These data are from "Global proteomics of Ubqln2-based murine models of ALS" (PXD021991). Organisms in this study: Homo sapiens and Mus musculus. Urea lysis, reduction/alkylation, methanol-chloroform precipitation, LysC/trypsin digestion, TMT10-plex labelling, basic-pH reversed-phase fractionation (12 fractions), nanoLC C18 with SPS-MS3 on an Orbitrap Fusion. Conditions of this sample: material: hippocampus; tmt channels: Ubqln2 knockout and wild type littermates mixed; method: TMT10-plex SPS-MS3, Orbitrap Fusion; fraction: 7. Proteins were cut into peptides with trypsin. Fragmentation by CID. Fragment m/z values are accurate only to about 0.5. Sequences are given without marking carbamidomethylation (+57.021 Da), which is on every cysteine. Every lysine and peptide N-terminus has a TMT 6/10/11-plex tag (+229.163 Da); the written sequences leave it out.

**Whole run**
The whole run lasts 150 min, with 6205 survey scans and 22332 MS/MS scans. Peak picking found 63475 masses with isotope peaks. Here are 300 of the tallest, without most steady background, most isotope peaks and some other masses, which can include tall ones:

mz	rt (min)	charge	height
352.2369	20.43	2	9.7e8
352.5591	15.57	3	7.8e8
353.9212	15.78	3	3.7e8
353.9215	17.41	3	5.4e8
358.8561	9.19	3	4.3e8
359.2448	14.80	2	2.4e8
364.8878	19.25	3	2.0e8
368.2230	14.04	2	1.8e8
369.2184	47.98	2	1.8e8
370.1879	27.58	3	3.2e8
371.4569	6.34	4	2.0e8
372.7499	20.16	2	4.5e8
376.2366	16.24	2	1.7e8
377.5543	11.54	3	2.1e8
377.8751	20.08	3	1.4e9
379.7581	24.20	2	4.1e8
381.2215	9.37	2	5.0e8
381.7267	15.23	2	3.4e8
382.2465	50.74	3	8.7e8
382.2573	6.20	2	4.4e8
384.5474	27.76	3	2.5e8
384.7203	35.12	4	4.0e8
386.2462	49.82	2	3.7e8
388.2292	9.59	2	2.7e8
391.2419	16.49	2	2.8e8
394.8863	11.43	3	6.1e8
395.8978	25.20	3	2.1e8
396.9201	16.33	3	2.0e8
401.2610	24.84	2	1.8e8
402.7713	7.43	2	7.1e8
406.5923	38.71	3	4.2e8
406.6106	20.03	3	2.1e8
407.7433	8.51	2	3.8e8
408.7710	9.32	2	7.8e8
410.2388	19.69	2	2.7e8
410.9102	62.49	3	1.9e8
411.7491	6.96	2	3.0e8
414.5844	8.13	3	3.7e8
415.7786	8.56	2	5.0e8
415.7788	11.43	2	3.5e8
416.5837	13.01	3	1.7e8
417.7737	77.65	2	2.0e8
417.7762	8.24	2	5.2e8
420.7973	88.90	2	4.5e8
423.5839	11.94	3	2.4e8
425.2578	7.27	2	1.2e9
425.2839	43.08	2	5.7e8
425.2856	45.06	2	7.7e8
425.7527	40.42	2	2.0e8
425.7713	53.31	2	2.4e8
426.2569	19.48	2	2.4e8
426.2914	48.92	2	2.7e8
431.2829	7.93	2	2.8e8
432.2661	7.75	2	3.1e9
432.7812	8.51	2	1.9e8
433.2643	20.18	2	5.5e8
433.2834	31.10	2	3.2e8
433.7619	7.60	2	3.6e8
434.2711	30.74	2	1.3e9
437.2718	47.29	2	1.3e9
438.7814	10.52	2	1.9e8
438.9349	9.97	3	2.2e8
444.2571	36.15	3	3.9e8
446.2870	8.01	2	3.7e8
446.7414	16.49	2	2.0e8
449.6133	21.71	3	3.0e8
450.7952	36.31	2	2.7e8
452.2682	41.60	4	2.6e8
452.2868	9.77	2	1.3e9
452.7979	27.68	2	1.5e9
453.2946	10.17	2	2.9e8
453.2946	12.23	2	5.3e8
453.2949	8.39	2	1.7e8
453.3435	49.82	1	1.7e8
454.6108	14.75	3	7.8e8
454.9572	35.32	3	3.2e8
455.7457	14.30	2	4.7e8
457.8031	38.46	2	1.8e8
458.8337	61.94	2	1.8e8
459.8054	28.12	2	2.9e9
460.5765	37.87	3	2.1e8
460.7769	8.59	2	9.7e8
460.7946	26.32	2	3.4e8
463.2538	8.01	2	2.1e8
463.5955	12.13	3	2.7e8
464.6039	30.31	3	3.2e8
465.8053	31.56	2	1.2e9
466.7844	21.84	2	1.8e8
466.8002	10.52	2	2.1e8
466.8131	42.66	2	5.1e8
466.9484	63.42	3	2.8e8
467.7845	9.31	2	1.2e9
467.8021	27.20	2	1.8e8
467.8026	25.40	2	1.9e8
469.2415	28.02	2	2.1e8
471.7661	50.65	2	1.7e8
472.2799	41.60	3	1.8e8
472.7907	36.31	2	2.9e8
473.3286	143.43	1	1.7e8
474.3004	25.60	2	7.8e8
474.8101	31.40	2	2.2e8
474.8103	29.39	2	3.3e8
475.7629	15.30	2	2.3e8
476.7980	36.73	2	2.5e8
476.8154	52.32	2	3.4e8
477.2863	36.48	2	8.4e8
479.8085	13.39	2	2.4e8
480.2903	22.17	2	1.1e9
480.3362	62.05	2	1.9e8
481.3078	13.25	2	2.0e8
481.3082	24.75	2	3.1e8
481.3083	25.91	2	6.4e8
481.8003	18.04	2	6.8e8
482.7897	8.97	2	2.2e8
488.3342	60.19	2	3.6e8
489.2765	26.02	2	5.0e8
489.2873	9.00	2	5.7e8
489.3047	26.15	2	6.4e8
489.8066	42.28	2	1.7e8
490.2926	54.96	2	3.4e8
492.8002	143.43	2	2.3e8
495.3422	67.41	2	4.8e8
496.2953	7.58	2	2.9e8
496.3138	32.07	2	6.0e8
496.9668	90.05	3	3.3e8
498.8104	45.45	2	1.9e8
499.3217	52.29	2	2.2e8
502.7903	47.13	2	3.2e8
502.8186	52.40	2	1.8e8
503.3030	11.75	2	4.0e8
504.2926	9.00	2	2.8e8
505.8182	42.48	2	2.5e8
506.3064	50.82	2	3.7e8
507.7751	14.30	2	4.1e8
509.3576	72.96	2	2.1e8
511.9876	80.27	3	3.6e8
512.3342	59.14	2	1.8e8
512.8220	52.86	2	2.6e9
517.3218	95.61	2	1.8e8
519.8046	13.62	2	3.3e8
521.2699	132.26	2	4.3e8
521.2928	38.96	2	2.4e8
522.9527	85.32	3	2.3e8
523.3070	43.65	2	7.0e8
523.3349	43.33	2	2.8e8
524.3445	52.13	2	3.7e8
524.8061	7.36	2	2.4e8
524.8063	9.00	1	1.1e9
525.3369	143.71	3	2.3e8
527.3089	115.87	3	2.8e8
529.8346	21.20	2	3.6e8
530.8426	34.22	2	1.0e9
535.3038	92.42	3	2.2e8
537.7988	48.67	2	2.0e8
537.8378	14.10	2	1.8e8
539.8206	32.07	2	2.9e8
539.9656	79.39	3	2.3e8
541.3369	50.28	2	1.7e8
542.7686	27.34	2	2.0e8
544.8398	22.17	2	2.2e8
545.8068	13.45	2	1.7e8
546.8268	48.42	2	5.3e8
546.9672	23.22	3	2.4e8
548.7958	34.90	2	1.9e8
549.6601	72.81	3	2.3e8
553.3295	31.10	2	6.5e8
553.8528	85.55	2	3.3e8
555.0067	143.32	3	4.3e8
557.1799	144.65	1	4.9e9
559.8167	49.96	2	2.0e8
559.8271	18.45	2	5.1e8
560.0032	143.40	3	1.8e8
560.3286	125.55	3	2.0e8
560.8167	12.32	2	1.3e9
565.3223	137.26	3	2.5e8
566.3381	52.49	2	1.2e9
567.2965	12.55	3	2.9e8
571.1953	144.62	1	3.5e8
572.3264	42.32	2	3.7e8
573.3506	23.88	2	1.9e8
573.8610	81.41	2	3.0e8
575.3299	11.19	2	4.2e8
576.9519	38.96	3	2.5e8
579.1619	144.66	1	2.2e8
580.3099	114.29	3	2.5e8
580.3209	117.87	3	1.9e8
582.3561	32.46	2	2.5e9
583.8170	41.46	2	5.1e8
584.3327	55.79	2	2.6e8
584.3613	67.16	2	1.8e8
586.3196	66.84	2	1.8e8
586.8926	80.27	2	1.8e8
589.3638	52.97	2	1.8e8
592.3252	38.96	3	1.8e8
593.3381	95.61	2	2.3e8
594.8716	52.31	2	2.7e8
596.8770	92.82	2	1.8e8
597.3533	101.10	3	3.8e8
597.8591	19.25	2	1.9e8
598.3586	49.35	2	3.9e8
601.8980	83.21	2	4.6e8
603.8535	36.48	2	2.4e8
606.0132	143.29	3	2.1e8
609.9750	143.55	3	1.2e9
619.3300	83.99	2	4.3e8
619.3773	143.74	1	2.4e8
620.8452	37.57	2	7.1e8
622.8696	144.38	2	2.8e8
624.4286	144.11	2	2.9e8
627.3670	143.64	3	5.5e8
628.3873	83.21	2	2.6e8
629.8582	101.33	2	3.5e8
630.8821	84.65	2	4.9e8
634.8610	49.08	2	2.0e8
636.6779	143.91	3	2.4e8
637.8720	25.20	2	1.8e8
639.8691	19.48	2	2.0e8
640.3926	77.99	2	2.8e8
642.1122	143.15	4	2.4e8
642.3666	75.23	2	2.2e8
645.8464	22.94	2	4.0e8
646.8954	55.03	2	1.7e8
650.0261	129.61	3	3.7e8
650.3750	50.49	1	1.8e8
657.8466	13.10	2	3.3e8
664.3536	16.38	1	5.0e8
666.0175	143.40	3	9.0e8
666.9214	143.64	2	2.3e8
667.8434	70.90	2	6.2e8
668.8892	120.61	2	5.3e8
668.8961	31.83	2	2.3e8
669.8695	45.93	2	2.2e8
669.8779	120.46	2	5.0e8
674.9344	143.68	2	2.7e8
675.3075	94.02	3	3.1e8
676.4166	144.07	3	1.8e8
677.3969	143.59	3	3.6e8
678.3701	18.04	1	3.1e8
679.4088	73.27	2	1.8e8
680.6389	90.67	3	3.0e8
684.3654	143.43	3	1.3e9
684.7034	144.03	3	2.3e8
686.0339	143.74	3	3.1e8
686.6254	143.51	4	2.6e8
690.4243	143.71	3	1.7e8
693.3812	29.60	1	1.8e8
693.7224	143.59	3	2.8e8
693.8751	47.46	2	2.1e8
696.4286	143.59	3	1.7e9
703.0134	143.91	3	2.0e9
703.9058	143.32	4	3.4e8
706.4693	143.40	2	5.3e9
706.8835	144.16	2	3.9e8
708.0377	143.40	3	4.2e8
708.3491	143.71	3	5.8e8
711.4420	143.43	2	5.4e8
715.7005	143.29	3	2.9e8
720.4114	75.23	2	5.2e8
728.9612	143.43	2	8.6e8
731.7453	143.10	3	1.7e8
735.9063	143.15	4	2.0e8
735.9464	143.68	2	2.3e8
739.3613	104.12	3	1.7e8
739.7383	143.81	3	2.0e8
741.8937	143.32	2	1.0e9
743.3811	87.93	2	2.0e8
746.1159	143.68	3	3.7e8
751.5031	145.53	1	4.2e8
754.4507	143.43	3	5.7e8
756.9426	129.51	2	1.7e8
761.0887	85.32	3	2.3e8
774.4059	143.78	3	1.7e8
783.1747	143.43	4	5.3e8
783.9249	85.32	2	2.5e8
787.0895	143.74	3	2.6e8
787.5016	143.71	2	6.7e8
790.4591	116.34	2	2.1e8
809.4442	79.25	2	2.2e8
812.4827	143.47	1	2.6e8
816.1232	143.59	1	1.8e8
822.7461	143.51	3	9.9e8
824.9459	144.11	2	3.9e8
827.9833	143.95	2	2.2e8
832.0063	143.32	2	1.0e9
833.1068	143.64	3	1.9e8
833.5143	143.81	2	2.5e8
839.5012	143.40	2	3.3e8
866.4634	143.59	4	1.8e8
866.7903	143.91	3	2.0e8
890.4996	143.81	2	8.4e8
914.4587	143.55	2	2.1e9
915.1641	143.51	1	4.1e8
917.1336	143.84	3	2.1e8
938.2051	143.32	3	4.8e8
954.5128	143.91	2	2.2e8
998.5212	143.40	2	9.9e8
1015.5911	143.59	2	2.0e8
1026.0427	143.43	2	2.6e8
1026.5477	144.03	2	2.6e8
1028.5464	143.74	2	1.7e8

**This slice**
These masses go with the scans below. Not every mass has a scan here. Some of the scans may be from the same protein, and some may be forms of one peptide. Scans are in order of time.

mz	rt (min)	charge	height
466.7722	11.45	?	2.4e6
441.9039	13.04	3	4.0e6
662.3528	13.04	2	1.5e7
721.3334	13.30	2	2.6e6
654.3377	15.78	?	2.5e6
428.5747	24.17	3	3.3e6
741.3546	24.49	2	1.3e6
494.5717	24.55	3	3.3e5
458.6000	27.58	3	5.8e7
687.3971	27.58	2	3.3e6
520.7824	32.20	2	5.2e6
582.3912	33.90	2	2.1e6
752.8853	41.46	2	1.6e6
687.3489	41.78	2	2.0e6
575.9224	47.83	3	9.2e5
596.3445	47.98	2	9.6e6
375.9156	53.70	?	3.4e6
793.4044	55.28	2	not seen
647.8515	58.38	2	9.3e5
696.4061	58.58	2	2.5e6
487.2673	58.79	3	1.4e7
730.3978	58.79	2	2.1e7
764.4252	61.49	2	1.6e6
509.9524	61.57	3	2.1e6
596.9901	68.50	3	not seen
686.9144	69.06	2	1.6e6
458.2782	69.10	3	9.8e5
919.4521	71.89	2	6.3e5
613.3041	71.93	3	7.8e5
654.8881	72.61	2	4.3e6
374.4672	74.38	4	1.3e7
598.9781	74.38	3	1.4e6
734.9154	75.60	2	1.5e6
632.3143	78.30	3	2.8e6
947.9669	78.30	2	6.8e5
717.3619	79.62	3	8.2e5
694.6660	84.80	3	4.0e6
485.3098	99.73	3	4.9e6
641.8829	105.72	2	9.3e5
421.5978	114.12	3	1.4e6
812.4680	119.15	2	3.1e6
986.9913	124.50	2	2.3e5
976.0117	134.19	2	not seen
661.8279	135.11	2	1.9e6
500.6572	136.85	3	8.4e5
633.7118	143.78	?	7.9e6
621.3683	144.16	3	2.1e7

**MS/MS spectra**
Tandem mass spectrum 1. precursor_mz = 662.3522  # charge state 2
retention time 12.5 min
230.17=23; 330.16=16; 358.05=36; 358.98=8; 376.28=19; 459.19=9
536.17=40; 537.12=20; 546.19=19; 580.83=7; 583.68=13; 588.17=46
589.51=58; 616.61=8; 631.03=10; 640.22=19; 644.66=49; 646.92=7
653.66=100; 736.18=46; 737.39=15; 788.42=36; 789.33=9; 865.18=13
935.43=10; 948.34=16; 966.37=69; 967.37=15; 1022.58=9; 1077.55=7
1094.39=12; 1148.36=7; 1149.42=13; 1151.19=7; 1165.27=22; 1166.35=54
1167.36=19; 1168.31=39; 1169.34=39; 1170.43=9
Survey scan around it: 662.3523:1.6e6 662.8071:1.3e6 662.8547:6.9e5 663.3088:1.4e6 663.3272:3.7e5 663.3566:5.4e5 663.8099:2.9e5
Best candidate: QTEAECK (confidence 0.95)
Protein: Voltage-dependent L-type calcium channel subunit alpha-1C (Cacna1c, Q01815)
Fragment annotation:
ion	m/z
a(1)	330.16
b(1)	358.05
b(1) isotope	358.98
y(1)	376.28
b(2)	459.19
y(2)	536.17
b(3)	588.17
prec-H2O++	653.66
y(4)	736.18
b(5)	788.42
b(5) isotope	789.33
y(5)	865.18
b(6)	948.34
y(6)	966.37
y(6) isotope	967.37

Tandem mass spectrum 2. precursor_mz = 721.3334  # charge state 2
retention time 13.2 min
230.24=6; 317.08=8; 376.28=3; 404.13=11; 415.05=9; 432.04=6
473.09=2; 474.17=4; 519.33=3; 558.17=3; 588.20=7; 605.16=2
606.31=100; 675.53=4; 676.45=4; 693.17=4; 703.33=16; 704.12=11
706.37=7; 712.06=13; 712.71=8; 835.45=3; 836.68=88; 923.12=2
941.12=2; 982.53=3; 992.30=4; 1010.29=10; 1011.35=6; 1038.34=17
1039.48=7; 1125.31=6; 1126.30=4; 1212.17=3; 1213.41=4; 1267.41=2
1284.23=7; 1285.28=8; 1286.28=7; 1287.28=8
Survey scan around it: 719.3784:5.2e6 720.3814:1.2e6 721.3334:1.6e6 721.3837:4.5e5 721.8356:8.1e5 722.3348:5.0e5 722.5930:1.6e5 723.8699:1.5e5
Best candidate: SSPGYDSSPCR (confidence 0.99)
Protein: Transcription factor HIVEP2 (Hivep2, Q3UHF7)
Fragment annotation:
ion	m/z
a(2)	376.28
b(2)	404.13
y(3)-NH3	415.05
y(3)	432.04
a(3)	473.09
y(4)	519.33
b(4)	558.17
y(5)-H2O	588.20
y(5)	606.31
b(5)-H2O	703.33
prec-H2O++	712.06
b(6)	836.68
y(8)	941.12
b(8)-H2O	992.30
b(8)	1010.29
b(8) isotope	1011.35
y(9)	1038.34
y(9) isotope	1039.48
y(10)	1125.31
y(10) isotope	1126.30
b(10)	1267.41

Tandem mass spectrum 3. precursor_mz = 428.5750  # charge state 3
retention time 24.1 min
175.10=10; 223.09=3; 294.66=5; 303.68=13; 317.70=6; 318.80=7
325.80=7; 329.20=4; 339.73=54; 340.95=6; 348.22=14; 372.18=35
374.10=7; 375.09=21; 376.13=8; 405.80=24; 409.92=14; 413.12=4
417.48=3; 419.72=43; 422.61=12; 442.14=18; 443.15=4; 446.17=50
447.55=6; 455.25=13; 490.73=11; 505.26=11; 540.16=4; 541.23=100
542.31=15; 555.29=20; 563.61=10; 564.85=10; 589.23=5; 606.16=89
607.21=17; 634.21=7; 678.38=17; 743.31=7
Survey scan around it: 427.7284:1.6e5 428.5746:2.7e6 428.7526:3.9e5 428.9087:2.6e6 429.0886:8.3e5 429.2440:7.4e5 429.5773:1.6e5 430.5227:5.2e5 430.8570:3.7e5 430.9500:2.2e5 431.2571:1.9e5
Best candidate: VIVHCAAER (confidence 0.99)
Protein: Methionine adenosyltransferase 2 subunit beta (Mat2b, Q99LB6)
Fragment annotation:
ion	m/z
y(1)	175.10
y(5)-H2O++	294.66
y(5)++	303.68
b(1)	329.20
b(4)++	339.73
y(6)++	372.18
y(3)	375.09
y(3) isotope	376.13
b(5)++	419.72
prec-H2O+++	422.61
b(2)	442.14
b(2) isotope	443.15
y(4)	446.17
b(6)++	455.25
b(7)++	490.73
b(3)	541.23
b(3) isotope	542.31
b(8)++	555.29
y(5)	606.16
y(5) isotope	607.21
b(4)	678.38
y(6)	743.31

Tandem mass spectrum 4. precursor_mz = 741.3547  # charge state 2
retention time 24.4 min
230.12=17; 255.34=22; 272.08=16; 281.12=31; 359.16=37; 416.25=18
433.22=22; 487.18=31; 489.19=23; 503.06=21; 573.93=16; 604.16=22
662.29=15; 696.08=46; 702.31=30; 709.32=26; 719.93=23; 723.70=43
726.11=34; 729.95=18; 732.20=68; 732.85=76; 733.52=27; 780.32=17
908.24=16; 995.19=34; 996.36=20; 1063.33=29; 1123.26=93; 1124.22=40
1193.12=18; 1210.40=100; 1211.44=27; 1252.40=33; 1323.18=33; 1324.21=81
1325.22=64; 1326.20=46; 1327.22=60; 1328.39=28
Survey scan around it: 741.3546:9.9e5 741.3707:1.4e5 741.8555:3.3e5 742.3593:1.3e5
Best candidate: EGASQNCSFPR (confidence 0.99)
Protein: Coilin (Coil, Q5SU73)
Fragment annotation:
ion	m/z
y(2)	272.08
b(1)	359.16
b(2)	416.25
b(3)	487.18
y(4)-NH3 or y(8)-H2O++	489.19
b(4)	573.93
b(5)	702.31
prec-H2O++	732.20
y(6)	780.32
y(7)	908.24
y(8)	995.19
y(8) isotope	996.36
b(8)	1063.33
y(10)	1123.26
y(10) isotope	1124.22
b(9)	1210.40
b(9) isotope	1211.44

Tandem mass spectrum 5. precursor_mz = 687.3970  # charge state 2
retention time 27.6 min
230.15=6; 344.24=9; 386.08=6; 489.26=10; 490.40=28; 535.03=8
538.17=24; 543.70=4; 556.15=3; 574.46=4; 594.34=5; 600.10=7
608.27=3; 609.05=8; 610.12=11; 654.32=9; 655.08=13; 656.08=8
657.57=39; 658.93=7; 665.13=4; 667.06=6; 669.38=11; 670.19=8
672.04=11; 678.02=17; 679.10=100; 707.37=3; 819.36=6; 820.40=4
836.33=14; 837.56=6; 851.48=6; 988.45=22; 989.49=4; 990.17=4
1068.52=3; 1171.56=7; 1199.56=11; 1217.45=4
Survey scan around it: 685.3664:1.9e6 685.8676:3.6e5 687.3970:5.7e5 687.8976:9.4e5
Best candidate: RHALEYSLR (confidence 0.99)
Protein: Limbic system-associated membrane protein (Lsamp, Q8BLK3)
Fragment annotation:
ion	m/z
b(1)	386.08
y(4)	538.17
b(7)++	543.70
b(3)	594.34
prec-NH3++	679.10
b(4)	707.37
b(5)-NH3	819.36
b(5)-NH3 isotope	820.40
b(5)	836.33
y(7)	851.48
y(8)	988.45
y(8) isotope	989.49
b(7)-H2O	1068.52
a(8)	1171.56
b(8)	1199.56

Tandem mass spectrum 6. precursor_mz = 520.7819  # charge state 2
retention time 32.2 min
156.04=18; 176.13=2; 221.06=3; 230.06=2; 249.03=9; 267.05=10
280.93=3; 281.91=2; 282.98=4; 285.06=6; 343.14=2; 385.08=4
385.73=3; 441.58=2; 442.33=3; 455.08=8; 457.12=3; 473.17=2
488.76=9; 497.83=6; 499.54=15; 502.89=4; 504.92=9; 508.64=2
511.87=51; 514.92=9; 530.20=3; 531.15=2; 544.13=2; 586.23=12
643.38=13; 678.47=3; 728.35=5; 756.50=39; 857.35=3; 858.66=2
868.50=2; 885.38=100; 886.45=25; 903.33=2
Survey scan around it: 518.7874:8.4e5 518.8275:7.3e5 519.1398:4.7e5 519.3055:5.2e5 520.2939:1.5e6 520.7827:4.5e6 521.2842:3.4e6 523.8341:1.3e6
Best candidate: INEGLEH (confidence 0.99)
Protein: Gamma-soluble NSF attachment protein (Napg, Q9CWZ7)
Fragment annotation:
ion	m/z
y(1)	156.04
y(2)-H2O	267.05
y(2)	285.06
y(4)	455.08
b(2)	457.12
prec-H2O++	511.87
b(3)	586.23
b(4)	643.38
a(5)	728.35
b(5)	756.50
a(6)	857.35
b(6)	885.38
b(6) isotope	886.45

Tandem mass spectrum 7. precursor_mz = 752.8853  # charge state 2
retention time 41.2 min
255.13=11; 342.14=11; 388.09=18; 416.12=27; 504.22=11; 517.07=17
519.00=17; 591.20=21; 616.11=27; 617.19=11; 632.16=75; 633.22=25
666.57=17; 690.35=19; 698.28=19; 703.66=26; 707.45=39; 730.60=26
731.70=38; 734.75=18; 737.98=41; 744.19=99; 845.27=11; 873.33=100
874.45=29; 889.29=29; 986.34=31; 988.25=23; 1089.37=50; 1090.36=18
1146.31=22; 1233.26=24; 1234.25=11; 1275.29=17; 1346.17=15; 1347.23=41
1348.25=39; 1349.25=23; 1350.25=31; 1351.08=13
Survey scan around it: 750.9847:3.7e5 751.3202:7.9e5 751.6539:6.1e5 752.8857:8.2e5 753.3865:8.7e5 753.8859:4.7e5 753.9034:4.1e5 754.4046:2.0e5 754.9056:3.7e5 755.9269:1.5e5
Best candidate: GETVQEICSPR (confidence 0.99)
Protein: Nuclear pore complex protein Nup98-Nup96 (Nup98, Q6PFD9)
Fragment annotation:
ion	m/z
y(3)-NH3	342.14
a(2)	388.09
b(2)	416.12
b(3)	517.07
y(4)	519.00
b(4)	616.11
b(4) isotope	617.19
y(5)	632.16
y(5) isotope	633.22
a(6)	845.27
b(6)	873.33
b(6) isotope	874.45
y(7)	889.29
b(7)	986.34
y(8)	988.25
y(9)	1089.37
y(9) isotope	1090.36
b(8)	1146.31
b(9)	1233.26
b(9) isotope	1234.25

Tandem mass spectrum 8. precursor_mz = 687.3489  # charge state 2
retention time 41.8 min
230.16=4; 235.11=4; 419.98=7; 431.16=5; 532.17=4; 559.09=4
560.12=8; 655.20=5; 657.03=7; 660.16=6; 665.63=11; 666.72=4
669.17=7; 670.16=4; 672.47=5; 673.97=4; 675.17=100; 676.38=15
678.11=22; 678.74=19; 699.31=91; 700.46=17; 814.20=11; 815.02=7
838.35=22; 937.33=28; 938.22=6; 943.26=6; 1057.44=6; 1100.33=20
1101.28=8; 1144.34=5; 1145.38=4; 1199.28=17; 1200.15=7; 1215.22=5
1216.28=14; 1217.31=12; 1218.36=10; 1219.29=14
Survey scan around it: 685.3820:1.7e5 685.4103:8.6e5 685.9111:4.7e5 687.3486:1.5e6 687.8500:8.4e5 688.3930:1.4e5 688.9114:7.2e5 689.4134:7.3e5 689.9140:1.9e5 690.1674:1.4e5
Best candidate: SNEDYVYVR (confidence 0.99)
Protein: Transcription factor HIVEP2 (Hivep2, Q3UHF7) (or a close relative)
Fragment annotation:
ion	m/z
y(3)-NH3	419.98
b(2)	431.16
a(3)	532.17
b(3)	560.12
b(4)-H2O	657.03
b(4)	675.17
prec-H2O++	678.11
y(5)	699.31
y(5) isotope	700.46
y(6)	814.20
b(5)	838.35
b(6)	937.33
b(6) isotope	938.22
y(7)	943.26
y(8)	1057.44
b(7)	1100.33
b(7) isotope	1101.28
b(8)	1199.28
b(8) isotope	1200.15

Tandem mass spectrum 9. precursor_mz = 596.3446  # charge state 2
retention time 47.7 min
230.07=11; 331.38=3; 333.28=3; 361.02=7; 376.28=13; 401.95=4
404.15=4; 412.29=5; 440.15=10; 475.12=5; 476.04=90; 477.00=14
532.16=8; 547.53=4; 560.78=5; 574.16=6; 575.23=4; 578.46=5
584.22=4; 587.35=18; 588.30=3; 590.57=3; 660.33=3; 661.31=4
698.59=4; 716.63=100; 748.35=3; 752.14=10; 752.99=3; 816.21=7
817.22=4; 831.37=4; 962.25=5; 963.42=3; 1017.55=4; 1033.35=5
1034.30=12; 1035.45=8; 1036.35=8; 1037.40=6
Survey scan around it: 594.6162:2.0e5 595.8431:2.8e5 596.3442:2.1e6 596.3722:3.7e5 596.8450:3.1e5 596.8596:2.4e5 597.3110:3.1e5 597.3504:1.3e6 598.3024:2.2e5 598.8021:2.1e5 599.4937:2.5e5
Best candidate: MDPSGVK (confidence 0.90)
Protein: Spectrin alpha chain, non-erythrocytic 1 (Sptan1, P16546)
Fragment annotation:
ion	m/z
b(1)	361.02
y(1)	376.28
y(2)	475.12
b(2)	476.04
b(2) isotope	477.00
y(3)	532.16
prec-H2O++	587.35
b(6)	816.21
b(6) isotope	817.22
y(6)	831.37

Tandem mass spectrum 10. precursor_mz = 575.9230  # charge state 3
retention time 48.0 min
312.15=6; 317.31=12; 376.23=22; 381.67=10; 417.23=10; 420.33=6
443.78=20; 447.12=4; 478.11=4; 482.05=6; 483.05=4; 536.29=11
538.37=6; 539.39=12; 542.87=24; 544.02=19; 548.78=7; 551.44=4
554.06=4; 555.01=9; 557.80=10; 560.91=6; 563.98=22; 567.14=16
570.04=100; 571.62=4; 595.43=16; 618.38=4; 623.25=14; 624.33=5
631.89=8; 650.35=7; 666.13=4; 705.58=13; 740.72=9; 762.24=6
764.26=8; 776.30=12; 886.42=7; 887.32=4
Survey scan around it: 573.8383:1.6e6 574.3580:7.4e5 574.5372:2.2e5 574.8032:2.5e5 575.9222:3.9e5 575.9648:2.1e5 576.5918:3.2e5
Best candidate: DCEQAENWM[+15.9949]AAR (confidence 0.90)
Protein: Spectrin alpha chain, non-erythrocytic 1 (Sptan1, P16546)
Fragment annotation:
ion	m/z
y(3)	317.31
prec-H2O+++	570.04
b(8)++	631.89
y(5)	650.35
b(9)++	705.58
b(10)++	740.72
b(4)	762.24
y(6)	764.26
b(11)++	776.30

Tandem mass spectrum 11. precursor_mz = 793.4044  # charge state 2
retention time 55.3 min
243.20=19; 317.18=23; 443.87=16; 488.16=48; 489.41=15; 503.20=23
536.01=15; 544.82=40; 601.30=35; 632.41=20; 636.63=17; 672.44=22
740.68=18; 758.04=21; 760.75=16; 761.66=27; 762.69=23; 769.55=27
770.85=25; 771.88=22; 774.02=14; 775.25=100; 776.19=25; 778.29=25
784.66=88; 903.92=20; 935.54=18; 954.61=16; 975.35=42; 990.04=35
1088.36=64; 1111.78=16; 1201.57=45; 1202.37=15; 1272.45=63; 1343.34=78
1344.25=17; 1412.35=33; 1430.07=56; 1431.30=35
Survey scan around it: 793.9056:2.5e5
Best candidate: SADESGQALLAASH (confidence 0.99)
Protein: Spectrin alpha chain, non-erythrocytic 1 (Sptan1, P16546)
Fragment annotation:
ion	m/z
y(2)	243.20
b(1)	317.18
b(3)	503.20
b(4)	632.41
b(6)-H2O	758.04
prec-H2O++	784.66
y(10)	954.61
b(8)	975.35
b(9)	1088.36
b(10)	1201.57
b(10) isotope	1202.37
b(11)	1272.45
b(12)	1343.34
b(12) isotope	1344.25

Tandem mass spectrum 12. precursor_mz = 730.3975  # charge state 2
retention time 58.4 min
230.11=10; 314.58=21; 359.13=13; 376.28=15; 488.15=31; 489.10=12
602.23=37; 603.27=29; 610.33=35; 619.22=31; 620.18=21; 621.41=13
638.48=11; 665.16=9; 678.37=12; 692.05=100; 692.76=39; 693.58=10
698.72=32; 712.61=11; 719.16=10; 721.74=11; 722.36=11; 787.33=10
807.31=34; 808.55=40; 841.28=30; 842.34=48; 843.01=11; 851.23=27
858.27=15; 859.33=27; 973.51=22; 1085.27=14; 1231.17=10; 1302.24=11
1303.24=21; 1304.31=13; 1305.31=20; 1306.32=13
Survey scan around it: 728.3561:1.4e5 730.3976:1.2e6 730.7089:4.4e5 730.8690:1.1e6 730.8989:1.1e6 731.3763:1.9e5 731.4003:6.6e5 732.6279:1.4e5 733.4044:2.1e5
Best candidate: EEMPAAPEK (confidence 0.99)
Protein: Neurofilament heavy polypeptide (Nefh, P19246)
Fragment annotation:
ion	m/z
b(1)	359.13
y(1)	376.28
b(2)	488.15
b(2) isotope	489.10
y(3)	602.23
b(3)	619.22
b(5)	787.33
y(6)	841.28
b(6)	858.27

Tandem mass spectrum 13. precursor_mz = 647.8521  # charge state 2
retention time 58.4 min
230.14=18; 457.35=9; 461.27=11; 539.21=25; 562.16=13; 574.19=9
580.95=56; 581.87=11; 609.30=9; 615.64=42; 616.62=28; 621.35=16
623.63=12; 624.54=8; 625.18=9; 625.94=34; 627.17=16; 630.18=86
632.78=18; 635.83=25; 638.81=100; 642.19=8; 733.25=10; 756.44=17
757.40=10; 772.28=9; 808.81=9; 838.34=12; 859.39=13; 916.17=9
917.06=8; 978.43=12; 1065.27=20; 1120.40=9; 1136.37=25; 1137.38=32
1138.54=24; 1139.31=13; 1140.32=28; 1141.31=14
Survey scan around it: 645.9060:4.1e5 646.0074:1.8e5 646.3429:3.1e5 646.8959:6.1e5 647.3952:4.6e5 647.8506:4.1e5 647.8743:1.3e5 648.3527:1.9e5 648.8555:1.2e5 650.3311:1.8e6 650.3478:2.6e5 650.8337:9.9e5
Best candidate: SGSTSPLGFGR (confidence 0.99)
Protein: Serine/threonine-protein kinase (Ulk1, Q6PB82)
Fragment annotation:
ion	m/z
b(3)	461.27
b(4)	562.16
prec-H2O++	638.81
y(7)	733.25
b(7)	859.39
y(10)	978.43
b(10)	1120.40

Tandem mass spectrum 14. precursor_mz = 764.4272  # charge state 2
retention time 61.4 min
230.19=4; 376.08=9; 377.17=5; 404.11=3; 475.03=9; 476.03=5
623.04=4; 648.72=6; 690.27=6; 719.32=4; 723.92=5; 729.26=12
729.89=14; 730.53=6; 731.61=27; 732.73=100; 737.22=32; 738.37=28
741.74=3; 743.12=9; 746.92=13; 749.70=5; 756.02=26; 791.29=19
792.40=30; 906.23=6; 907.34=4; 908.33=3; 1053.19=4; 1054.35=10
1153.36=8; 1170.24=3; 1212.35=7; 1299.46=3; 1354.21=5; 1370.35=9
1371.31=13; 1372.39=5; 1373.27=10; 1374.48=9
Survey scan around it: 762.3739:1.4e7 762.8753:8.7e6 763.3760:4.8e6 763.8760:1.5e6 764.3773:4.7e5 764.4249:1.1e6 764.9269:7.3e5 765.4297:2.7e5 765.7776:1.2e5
Best candidate: SSAFDTSQVK (confidence 0.99)
Protein: Spectrin alpha chain, non-erythrocytic 1 (Sptan1, P16546)
Fragment annotation:
ion	m/z
y(1) or a(2)	376.08
b(2)	404.11
b(3) or y(2)	475.03
y(4)	690.27
b(5)-H2O	719.32
b(5)	737.22
prec-NH3++	756.02
y(5)	791.29
y(6)	906.23
b(8)	1053.19

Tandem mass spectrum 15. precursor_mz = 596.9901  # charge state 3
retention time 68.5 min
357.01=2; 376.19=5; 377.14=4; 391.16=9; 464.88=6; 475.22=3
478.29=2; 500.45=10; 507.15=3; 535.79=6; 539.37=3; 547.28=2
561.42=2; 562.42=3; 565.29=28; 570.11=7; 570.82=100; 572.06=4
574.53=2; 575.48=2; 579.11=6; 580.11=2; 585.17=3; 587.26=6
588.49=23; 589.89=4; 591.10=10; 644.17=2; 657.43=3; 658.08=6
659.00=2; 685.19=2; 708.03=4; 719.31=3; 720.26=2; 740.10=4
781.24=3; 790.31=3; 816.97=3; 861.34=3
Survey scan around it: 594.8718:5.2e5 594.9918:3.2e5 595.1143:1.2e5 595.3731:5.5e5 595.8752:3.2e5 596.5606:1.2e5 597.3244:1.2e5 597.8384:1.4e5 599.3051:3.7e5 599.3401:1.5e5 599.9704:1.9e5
Best candidate: VEEGHFAAEDVK (confidence 0.99)
Protein: Spectrin alpha chain, non-erythrocytic 1 (Sptan1, P16546)
Fragment annotation:
ion	m/z
y(1)	376.19
b(5)++	391.16
y(2)	475.22
b(7)++	500.45
b(8)++	535.79
b(3)	587.26
b(4)	644.17
y(4)	719.31
b(5)	781.24
y(5)	790.31
y(6)	861.34

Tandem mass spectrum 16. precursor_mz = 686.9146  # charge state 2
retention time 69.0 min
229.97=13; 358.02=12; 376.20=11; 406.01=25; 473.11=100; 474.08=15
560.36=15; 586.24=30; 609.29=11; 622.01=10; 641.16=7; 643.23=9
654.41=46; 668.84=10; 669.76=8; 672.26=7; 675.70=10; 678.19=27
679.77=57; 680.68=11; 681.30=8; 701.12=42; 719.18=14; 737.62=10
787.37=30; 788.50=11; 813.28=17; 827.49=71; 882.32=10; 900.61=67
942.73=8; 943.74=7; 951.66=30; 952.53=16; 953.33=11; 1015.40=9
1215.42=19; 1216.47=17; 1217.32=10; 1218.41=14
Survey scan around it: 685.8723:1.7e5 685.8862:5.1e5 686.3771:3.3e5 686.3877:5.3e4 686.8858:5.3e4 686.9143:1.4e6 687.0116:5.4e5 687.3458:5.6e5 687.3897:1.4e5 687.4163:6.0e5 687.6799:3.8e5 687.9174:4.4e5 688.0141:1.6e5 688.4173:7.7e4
Best candidate: QDIGGLSPK (confidence 0.99)
Protein: Gamma-aminobutyric acid receptor subunit alpha-3 (Gabra3, P26049)
Fragment annotation:
ion	m/z
b(1)	358.02
y(1)	376.20
b(2) or y(2)	473.11
y(3)	560.36
b(3)	586.24
b(4)	643.23
a(5)	672.26
y(6)	787.37
y(6) isotope	788.50
b(6)	813.28
b(7)-H2O or y(7)-H2O	882.32
y(7)	900.61
y(8)	1015.40

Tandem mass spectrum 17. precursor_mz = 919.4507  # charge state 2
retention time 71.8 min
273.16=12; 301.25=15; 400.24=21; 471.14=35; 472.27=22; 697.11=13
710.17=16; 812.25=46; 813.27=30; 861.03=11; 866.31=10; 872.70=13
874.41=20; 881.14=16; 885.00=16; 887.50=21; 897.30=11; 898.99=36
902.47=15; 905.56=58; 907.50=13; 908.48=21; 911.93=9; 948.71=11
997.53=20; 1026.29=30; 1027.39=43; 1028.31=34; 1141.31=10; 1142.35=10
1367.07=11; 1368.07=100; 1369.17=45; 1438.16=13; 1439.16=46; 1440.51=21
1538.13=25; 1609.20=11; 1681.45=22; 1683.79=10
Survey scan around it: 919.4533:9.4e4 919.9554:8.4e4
Best candidate: AVAPEDESCAYALGR (confidence 0.99)
Protein: Voltage-dependent L-type calcium channel subunit alpha-1C (Cacna1c, Q01815)
Fragment annotation:
ion	m/z
a(1)	273.16
b(1)	301.25
b(2)	400.24
b(3)	471.14
b(5)	697.11
b(6)	812.25
b(6) isotope	813.27
y(8)	897.30
y(9)	1026.29
y(10)	1141.31

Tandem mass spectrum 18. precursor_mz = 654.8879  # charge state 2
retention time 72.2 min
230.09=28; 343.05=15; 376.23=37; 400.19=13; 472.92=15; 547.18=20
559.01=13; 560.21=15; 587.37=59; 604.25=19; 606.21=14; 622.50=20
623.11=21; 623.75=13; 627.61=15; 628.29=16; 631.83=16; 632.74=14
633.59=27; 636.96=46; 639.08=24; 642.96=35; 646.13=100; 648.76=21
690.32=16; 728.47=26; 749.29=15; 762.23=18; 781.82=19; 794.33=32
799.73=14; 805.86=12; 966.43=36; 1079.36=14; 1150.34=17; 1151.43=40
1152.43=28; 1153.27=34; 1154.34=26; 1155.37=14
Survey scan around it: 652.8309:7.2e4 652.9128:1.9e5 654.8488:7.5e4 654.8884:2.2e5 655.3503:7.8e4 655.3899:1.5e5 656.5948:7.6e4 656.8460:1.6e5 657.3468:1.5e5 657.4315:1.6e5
Best candidate: IGFGTNNK (confidence 0.45) / LGFGTNNK (confidence 0.45)
Protein: Peroxisomal N(1)-acetyl-spermine/spermidine oxidase (Paox, Q8C0L6)
Fragment annotation (first sequence):
ion	m/z
b(1)	343.05
y(1)	376.23
b(2)	400.19
b(3)	547.18
y(3) or b(4)	604.25
prec-H2O++	646.13
y(5)	762.23
y(7)	966.43

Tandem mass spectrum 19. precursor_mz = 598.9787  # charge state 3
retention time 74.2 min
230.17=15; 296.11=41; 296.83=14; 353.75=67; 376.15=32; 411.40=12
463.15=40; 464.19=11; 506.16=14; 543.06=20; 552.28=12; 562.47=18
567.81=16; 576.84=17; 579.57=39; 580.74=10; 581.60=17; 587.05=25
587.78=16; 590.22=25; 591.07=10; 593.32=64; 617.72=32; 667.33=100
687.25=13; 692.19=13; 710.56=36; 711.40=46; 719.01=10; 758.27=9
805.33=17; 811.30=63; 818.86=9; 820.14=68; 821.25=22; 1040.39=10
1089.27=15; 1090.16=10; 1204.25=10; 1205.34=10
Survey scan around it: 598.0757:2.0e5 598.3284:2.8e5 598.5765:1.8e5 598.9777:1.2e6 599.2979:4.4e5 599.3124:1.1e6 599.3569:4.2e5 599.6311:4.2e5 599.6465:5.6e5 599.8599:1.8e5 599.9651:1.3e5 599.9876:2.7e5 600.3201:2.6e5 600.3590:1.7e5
Best candidate: EAVSAASEDDIFRR (confidence 0.98)
Protein: Voltage-dependent L-type calcium channel subunit alpha-1C (Cacna1c, Q01815)
Fragment annotation:
ion	m/z
y(4)++	296.11
y(5)++	353.75
y(6)++	411.40
y(10)++	590.22
prec-H2O+++	593.32
b(5)	687.25
y(13)++	719.01
b(6)	758.27
b(13)++	811.30

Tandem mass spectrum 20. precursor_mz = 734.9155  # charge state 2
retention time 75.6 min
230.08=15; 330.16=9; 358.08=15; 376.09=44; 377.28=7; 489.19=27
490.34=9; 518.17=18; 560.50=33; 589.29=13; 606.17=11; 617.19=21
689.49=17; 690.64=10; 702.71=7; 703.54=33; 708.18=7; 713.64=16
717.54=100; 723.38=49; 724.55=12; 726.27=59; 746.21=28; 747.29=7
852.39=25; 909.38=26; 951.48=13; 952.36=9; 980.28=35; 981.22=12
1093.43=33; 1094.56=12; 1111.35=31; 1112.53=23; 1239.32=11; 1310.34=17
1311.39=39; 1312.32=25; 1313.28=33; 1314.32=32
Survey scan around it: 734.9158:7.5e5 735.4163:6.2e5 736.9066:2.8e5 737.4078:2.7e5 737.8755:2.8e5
Best candidate: QCVEYALK (confidence 0.99)
Protein: Voltage-dependent L-type calcium channel subunit alpha-1C (Cacna1c, Q01815) (or a close relative)
Fragment annotation:
ion	m/z
a(1)	330.16
b(1)	358.08
y(1)	376.09
y(1) isotope	377.28
y(2)	489.19
y(2) isotope	490.34
b(2)	518.17
a(3)	589.29
b(3)	617.19
y(4)	723.38
y(4) isotope	724.55
prec-H2O++	726.27
b(4)	746.21
b(4) isotope	747.29
y(5)	852.39
b(5)	909.38
y(6)	951.48
y(6) isotope	952.36
b(6)	980.28
b(6) isotope	981.22
b(7)	1093.43
b(7) isotope	1094.56
y(7)	1111.35
y(7) isotope	1112.53

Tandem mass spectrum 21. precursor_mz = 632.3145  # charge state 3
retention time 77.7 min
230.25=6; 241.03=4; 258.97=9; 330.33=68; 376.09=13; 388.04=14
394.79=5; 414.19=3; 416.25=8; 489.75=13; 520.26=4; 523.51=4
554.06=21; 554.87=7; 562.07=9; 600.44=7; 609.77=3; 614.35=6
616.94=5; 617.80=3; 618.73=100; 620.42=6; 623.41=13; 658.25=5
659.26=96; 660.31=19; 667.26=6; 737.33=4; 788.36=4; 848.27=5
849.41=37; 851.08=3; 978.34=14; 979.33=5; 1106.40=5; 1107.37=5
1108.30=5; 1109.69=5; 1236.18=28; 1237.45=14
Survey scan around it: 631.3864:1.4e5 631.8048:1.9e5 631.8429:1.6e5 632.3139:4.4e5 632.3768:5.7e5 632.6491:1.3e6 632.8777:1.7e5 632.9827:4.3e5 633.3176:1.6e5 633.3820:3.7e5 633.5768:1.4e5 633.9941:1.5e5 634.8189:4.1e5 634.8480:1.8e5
Best candidate: SADCSVEEEPWK (confidence 0.99)
Protein: Excitatory amino acid transporter 2 (Slc1a2, P43006)
Fragment annotation:
ion	m/z
y(3)++	330.33
y(1)	376.09
b(2)	388.04
y(4)++	394.79
b(6)-H2O++	416.25
b(7)++	489.75
y(6)++	523.51
b(8)++	554.06
y(2)	562.07
b(9)-H2O++	609.77
y(8)++	616.94
b(9)++	618.73
b(10)-H2O++	658.25
y(3)	659.26
y(3) isotope	660.31
b(10)++	667.26
y(4)	788.36
b(6)	849.41
b(7)	978.34
b(7) isotope	979.33
b(9)	1236.18

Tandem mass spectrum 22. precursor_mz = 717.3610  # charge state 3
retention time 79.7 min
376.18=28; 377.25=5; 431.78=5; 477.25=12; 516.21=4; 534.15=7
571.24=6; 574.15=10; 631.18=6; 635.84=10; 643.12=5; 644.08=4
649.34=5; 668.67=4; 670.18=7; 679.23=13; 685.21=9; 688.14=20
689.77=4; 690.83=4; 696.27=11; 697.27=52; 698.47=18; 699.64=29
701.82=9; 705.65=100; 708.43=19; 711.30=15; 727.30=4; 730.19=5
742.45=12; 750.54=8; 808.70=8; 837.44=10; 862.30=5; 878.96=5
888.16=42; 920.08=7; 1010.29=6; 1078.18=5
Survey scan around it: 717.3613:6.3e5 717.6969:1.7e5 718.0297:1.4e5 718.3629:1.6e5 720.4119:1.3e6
Best candidate: VDGPVPSEMESSGN[+0.9840]GTK (confidence 0.80)
Protein: Melanoma inhibitory activity protein 2 (Mia2, Q91ZV0), if the peptide is right
Fragment annotation:
ion	m/z
y(1)	376.18
y(1) isotope	377.25
y(2)	477.25
y(3)-H2O	516.21
y(3)	534.15
y(4)-H2O	631.18
y(4)	649.34
b(5)	697.27
b(5) isotope	698.47
prec-H2O+++	711.30
y(12)++	727.30
b(13)-H2O++	742.45
b(14)++	808.70
b(15)++	837.44
y(7)-H2O	862.30
b(16)-H2O++	878.96
b(16)++	888.16
b(8)	1010.29

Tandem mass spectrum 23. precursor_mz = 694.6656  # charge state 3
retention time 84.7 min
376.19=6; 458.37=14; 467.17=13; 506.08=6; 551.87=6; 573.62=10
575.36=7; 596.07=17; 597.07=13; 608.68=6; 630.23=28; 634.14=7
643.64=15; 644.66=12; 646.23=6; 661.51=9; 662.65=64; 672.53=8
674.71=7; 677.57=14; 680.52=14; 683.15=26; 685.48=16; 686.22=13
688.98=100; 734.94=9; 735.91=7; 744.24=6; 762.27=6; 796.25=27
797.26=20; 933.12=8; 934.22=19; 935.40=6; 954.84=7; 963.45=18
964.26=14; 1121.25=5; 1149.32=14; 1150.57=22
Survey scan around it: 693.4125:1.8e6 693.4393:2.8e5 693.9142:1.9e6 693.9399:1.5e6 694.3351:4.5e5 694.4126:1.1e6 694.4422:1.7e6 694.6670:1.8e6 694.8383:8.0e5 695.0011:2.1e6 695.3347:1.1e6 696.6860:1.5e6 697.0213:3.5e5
Best candidate: EFQQSNWHTVGCGFR (confidence 0.99)
Protein: Methionine adenosyltransferase 2 subunit beta (Mat2b, Q99LB6)
Fragment annotation:
ion	m/z
y(8)++	467.17
b(2)	506.08
y(5)	596.07
b(3)	634.14
b(8)++	643.64
b(10)-H2O++	734.94
b(4)	762.27
y(7)	796.25
y(8)	933.12
b(6)	963.45
b(6) isotope	964.26
b(7)	1149.32

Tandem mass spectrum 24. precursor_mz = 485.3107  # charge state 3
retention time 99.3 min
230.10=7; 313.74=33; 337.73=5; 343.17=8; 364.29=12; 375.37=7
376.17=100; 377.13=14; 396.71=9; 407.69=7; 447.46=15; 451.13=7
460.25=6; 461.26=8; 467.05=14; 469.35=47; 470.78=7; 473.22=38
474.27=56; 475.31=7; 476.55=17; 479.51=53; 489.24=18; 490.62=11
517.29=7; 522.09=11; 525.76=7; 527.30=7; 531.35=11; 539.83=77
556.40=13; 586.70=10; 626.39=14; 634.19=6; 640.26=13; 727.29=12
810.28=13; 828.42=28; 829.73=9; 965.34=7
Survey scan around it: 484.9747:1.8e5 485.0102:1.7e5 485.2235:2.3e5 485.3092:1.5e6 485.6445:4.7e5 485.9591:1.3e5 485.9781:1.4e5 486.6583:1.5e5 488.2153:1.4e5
Best candidate: IPSISTHIK (confidence 0.99)
Protein: Neurofilament heavy polypeptide (Nefh, P19246)
Fragment annotation:
ion	m/z
y(3)++	313.74
b(1)	343.17
y(4)++ or b(5)++	364.29
y(1)	376.17
y(1) isotope	377.13
y(5)++	407.69
b(7)-H2O++	474.27
prec-H2O+++	479.51
y(2)	489.24
b(3)	527.30
b(8)++	539.83
y(8)++	556.40
y(3)	626.39
b(4)	640.26
y(4) or b(5)	727.29
b(6)	828.42
b(7)	965.34

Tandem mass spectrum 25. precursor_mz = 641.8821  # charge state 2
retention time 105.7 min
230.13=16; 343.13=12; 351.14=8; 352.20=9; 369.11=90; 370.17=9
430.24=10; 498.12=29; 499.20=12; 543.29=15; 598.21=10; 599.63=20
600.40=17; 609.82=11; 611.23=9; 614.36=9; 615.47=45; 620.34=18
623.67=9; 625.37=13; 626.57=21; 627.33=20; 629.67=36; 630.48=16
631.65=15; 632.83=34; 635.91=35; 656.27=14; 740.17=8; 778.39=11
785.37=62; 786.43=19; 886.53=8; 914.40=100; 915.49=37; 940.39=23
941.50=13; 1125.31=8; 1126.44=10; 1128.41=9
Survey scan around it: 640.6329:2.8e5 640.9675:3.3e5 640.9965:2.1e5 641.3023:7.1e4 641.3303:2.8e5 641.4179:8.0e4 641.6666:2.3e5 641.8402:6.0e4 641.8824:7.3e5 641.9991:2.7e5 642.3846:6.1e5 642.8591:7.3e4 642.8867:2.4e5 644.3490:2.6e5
Best candidate: ISILEEPPR (confidence 0.99)
Protein: SPATS2-like protein (Spats2l, Q91WJ7)
Fragment annotation:
ion	m/z
b(1)	343.13
y(3)-H2O	351.14
y(3)	369.11
y(3) isotope	370.17
b(2)	430.24
y(4)	498.12
y(4) isotope	499.20
b(3)	543.29
prec-H2O++	632.83
b(4)	656.27
y(6)	740.17
b(5)	785.37
b(5) isotope	786.43
a(6)	886.53
b(6)	914.40
b(6) isotope	915.49
y(8)	940.39
y(8) isotope	941.50

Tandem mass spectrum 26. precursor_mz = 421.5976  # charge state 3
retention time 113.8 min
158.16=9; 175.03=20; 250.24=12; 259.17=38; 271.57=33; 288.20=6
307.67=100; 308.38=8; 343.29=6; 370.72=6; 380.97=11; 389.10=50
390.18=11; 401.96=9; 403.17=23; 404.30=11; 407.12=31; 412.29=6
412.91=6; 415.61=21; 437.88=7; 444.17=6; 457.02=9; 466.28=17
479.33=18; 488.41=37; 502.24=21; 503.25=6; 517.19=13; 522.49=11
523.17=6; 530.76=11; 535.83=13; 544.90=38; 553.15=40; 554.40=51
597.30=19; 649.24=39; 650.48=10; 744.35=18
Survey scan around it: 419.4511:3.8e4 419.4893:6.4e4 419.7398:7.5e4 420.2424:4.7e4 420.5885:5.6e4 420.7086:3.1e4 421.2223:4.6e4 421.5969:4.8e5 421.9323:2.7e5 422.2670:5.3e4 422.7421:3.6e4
Best candidate: LRDFITLR (confidence 0.99)
Protein: Ankyrin repeat domain-containing protein 13D (Ankrd13d, Q6PD24) (or a close relative)
Fragment annotation:
ion	m/z
y(1)	175.03
b(2)++	250.24
y(2)	288.20
b(3)++ or y(7)+++	307.67
b(1)	343.29
b(4)++	380.97
y(3)	389.10
y(3) isotope	390.18
prec-H2O+++	415.61
b(5)++	437.88
b(6)-H2O++	479.33
b(6)++	488.41
y(4)	502.24
y(4) isotope	503.25
b(7)-H2O++	535.83
b(7)++	544.90
b(3)-NH3	597.30
y(5)	649.24

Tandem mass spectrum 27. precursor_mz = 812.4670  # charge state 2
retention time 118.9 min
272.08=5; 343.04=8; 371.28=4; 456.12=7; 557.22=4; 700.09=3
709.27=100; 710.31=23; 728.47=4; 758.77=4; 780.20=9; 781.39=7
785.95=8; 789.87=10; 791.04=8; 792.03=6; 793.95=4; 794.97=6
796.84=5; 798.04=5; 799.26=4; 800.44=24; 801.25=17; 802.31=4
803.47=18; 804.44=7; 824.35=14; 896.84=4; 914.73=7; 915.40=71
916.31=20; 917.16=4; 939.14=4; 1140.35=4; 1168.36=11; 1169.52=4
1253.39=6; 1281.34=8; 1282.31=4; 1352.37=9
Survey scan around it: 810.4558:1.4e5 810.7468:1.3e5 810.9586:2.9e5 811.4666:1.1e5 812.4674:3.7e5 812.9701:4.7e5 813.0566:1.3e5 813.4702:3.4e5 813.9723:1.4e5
Best candidate: LLTQDDGPALVPR (confidence 0.99)
Protein: Iron-sulfur cluster assembly factor IBA57, mitochondrial (Iba57, Q8CAK1)
Fragment annotation:
ion	m/z
y(2)	272.08
b(1)	343.04
y(3)	371.28
b(2)	456.12
b(3)	557.22
y(7)	709.27
y(7) isotope	710.31
b(5)	800.44
prec-H2O++	803.47
y(8)	824.35
b(6)	915.40
b(6) isotope	916.31
y(9)	939.14
b(9)	1140.35
y(11)	1168.36
y(11) isotope	1169.52
b(10)	1253.39
y(12)	1281.34
y(12) isotope	1282.31
b(11)	1352.37

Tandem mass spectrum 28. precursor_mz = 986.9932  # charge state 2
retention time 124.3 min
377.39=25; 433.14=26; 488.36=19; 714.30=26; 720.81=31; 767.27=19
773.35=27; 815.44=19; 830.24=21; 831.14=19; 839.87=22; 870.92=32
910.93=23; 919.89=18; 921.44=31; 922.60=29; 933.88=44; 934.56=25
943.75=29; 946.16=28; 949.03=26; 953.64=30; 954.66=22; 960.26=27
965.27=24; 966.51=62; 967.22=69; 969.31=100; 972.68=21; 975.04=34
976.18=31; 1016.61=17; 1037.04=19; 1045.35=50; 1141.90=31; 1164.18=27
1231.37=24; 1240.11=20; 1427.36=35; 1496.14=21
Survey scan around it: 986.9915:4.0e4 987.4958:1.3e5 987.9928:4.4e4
Best candidate: unidentified

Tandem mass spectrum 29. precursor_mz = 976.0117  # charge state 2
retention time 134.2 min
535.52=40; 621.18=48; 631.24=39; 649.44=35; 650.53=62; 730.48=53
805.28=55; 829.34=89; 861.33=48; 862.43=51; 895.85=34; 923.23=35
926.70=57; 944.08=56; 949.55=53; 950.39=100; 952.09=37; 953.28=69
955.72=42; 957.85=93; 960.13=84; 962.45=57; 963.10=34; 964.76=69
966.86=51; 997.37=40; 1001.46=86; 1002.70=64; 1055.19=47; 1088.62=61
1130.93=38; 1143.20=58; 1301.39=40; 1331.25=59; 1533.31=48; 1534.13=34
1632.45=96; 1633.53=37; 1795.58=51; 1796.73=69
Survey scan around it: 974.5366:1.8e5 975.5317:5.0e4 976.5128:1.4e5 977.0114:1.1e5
Best candidate: TSVNVVGDSFGAGIVYH (confidence 0.99)
Protein: Excitatory amino acid transporter 2 (Slc1a2, P43006)
Fragment annotation:
ion	m/z
b(4)	631.24
b(5)	730.48
b(6)	829.34
y(9)	950.39
prec-H2O++	966.86
b(8)	1001.46
b(9)	1088.62

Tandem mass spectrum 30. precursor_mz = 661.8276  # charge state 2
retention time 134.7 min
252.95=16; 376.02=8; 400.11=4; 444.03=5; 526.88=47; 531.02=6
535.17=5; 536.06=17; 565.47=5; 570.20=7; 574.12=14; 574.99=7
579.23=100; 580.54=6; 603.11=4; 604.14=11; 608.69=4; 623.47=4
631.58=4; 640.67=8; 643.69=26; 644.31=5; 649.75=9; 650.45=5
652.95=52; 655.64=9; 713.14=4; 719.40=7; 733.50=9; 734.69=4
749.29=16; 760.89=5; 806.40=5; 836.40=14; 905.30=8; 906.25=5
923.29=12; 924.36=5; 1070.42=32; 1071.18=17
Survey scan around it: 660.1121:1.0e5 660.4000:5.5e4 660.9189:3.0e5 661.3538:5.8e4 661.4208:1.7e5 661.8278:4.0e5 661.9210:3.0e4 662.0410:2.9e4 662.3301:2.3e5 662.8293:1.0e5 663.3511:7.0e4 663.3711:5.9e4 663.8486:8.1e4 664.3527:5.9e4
Best candidate: AAYDVSSFSF (confidence 0.99)
Protein: Synaptobrevin homolog YKT6 (Ykt6, Q9CQW1)
Fragment annotation:
ion	m/z
y(2)	252.95
y(3)	400.11
b(3)	535.17
y(5)	574.12
b(4)	650.45
prec-H2O++	652.95
b(5)	749.29
b(6)	836.40
b(7)-H2O	905.30
b(7)-H2O isotope	906.25
b(7)	923.29
b(7) isotope	924.36
b(8)	1070.42

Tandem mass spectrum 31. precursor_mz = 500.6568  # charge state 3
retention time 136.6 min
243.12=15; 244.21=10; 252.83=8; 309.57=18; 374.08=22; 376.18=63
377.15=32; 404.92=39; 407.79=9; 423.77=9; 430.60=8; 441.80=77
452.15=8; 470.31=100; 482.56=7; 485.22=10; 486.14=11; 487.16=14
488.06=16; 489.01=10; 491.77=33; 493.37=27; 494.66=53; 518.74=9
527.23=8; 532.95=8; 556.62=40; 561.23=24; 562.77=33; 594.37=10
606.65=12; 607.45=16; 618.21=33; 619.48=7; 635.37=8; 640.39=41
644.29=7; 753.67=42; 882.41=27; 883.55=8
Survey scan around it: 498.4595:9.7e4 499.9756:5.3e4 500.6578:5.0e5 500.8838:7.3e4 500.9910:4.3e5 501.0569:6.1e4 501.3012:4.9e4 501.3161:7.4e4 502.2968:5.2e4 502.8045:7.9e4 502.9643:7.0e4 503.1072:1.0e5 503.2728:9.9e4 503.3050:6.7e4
Best candidate: ALLILEGGQK (confidence 0.99)
Protein: Glycosaminoglycan xylosylkinase (Fam20b, Q8VCS3)
Fragment annotation:
ion	m/z
y(2)++	252.83
y(4)++	309.57
y(5)++	374.08
y(1)	376.18
y(6)++	430.60
b(6)++	441.80
b(7)++	470.31
y(2)-H2O	486.14
y(7)++ or y(2)-NH3	487.16
prec-H2O+++	494.66
b(3)	527.23
y(3)	561.23
b(9)++	562.77
y(4)	618.21
b(4)	640.39
b(6)	882.41
b(6) isotope	883.55

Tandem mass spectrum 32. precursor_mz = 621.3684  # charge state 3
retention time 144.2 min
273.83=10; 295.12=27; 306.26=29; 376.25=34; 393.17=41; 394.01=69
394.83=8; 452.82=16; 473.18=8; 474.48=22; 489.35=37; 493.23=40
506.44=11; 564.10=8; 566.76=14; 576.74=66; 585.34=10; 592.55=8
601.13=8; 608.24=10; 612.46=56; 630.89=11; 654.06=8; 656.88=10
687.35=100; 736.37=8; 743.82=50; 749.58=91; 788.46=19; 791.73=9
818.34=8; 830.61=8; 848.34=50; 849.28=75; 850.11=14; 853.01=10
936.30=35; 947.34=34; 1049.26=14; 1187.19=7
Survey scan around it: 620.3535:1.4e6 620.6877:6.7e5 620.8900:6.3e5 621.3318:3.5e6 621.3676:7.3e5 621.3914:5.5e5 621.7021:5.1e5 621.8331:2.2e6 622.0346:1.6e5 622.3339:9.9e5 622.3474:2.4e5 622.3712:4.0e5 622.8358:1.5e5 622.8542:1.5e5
Best candidate: no confident match

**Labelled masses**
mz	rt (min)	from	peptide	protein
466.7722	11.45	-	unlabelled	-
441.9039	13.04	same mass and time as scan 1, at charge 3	QTEAECK	Cacna1c
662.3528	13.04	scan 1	QTEAECK	Cacna1c
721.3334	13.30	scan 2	SSPGYDSSPCR	Hivep2
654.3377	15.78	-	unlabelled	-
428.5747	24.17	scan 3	VIVHCAAER	Mat2b
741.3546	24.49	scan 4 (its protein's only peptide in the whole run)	EGASQNCSFPR	Coil (rests on one peptide)
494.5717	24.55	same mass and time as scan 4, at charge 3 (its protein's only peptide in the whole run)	EGASQNCSFPR	Coil (rests on one peptide)
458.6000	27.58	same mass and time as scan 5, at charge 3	RHALEYSLR	Lsamp
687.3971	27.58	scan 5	RHALEYSLR	Lsamp
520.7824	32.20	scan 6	INEGLEH	Napg
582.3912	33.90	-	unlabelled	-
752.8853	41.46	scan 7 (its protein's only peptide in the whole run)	GETVQEICSPR	Nup98 (rests on one peptide)
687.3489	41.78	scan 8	SNEDYVYVR	Hivep2 (or a close relative)
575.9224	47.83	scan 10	DCEQAENWM[+15.9949]AAR	Sptan1
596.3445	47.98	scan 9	MDPSGVK	Sptan1
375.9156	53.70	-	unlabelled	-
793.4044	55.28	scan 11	SADESGQALLAASH	Sptan1
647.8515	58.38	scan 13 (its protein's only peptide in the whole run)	SGSTSPLGFGR	Ulk1 (rests on one peptide)
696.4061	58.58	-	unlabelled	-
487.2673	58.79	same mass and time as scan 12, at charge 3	EEMPAAPEK	Nefh
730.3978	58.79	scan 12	EEMPAAPEK	Nefh
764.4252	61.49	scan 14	SSAFDTSQVK	Sptan1
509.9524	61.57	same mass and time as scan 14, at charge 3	SSAFDTSQVK	Sptan1
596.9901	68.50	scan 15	VEEGHFAAEDVK	Sptan1
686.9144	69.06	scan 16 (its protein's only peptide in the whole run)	QDIGGLSPK	Gabra3 (rests on one peptide)
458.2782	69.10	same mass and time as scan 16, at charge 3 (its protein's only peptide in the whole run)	QDIGGLSPK	Gabra3 (rests on one peptide)
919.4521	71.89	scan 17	AVAPEDESCAYALGR	Cacna1c
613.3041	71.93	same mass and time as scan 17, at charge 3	AVAPEDESCAYALGR	Cacna1c
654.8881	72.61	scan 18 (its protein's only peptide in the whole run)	IGFGTNNK (I or L uncertain)	Paox (rests on one peptide)
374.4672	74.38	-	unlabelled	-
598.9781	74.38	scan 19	EAVSAASEDDIFRR	Cacna1c
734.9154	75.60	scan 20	QCVEYALK	Cacna1c (or a close relative)
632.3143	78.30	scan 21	SADCSVEEEPWK	Slc1a2
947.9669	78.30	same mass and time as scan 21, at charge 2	SADCSVEEEPWK	Slc1a2
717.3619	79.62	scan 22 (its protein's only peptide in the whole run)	VDGPVPSEMESSGN[+0.9840]GTK (uncertain)	Mia2, if the peptide is right (rests on one peptide)
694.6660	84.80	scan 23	EFQQSNWHTVGCGFR	Mat2b
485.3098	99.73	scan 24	IPSISTHIK	Nefh
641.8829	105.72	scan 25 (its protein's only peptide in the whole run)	ISILEEPPR	Spats2l (rests on one peptide)
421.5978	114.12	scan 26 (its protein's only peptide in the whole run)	LRDFITLR	Ankrd13d (or a close relative) (rests on one peptide)
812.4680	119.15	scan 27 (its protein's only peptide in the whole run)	LLTQDDGPALVPR	Iba57 (rests on one peptide)
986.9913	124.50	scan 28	unlabelled	-
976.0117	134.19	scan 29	TSVNVVGDSFGAGIVYH	Slc1a2
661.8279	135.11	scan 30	AAYDVSSFSF	Ykt6
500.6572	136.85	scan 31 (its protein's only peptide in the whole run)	ALLILEGGQK	Fam20b (rests on one peptide)
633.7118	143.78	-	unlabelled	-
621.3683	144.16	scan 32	unlabelled	-

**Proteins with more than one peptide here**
- Scans 1, 17, 19 and 20: 4 peptides of Voltage-dependent L-type calcium channel subunit alpha-1C (Cacna1c, Q01815). These scans cover residues 1064-1070, 1188-1195, 1685-1698 and 2108-2122 of its 2139 residues. 1 of the peptides could also come from a close relative.
- Scans 2 and 8: 2 peptides of Transcription factor HIVEP2 (Hivep2, Q3UHF7). These scans cover residues 1768-1776 and 2030-2040 of its 2430 residues. 1 of the peptides could also come from a close relative.
- Scans 3 and 23: 2 peptides of Methionine adenosyltransferase 2 subunit beta (Mat2b, Q99LB6). These scans cover residues 47-61 and 89-97 of its 334 residues.
- Scans 9, 10, 11, 14 and 15: 5 peptides of Spectrin alpha chain, non-erythrocytic 1 (Sptan1, P16546). These scans cover residues 1-7, 419-432, 851-862, 1453-1464 and 1727-1736 of its 2472 residues.
- Scans 12 and 24: 2 peptides of Neurofilament heavy polypeptide (Nefh, P19246). These scans cover residues 427-435 and 1012-1020 of its 1090 residues.
- Scans 21 and 29: 2 peptides of Excitatory amino acid transporter 2 (Slc1a2, P43006). These scans cover residues 478-494 and 558-569 of its 572 residues.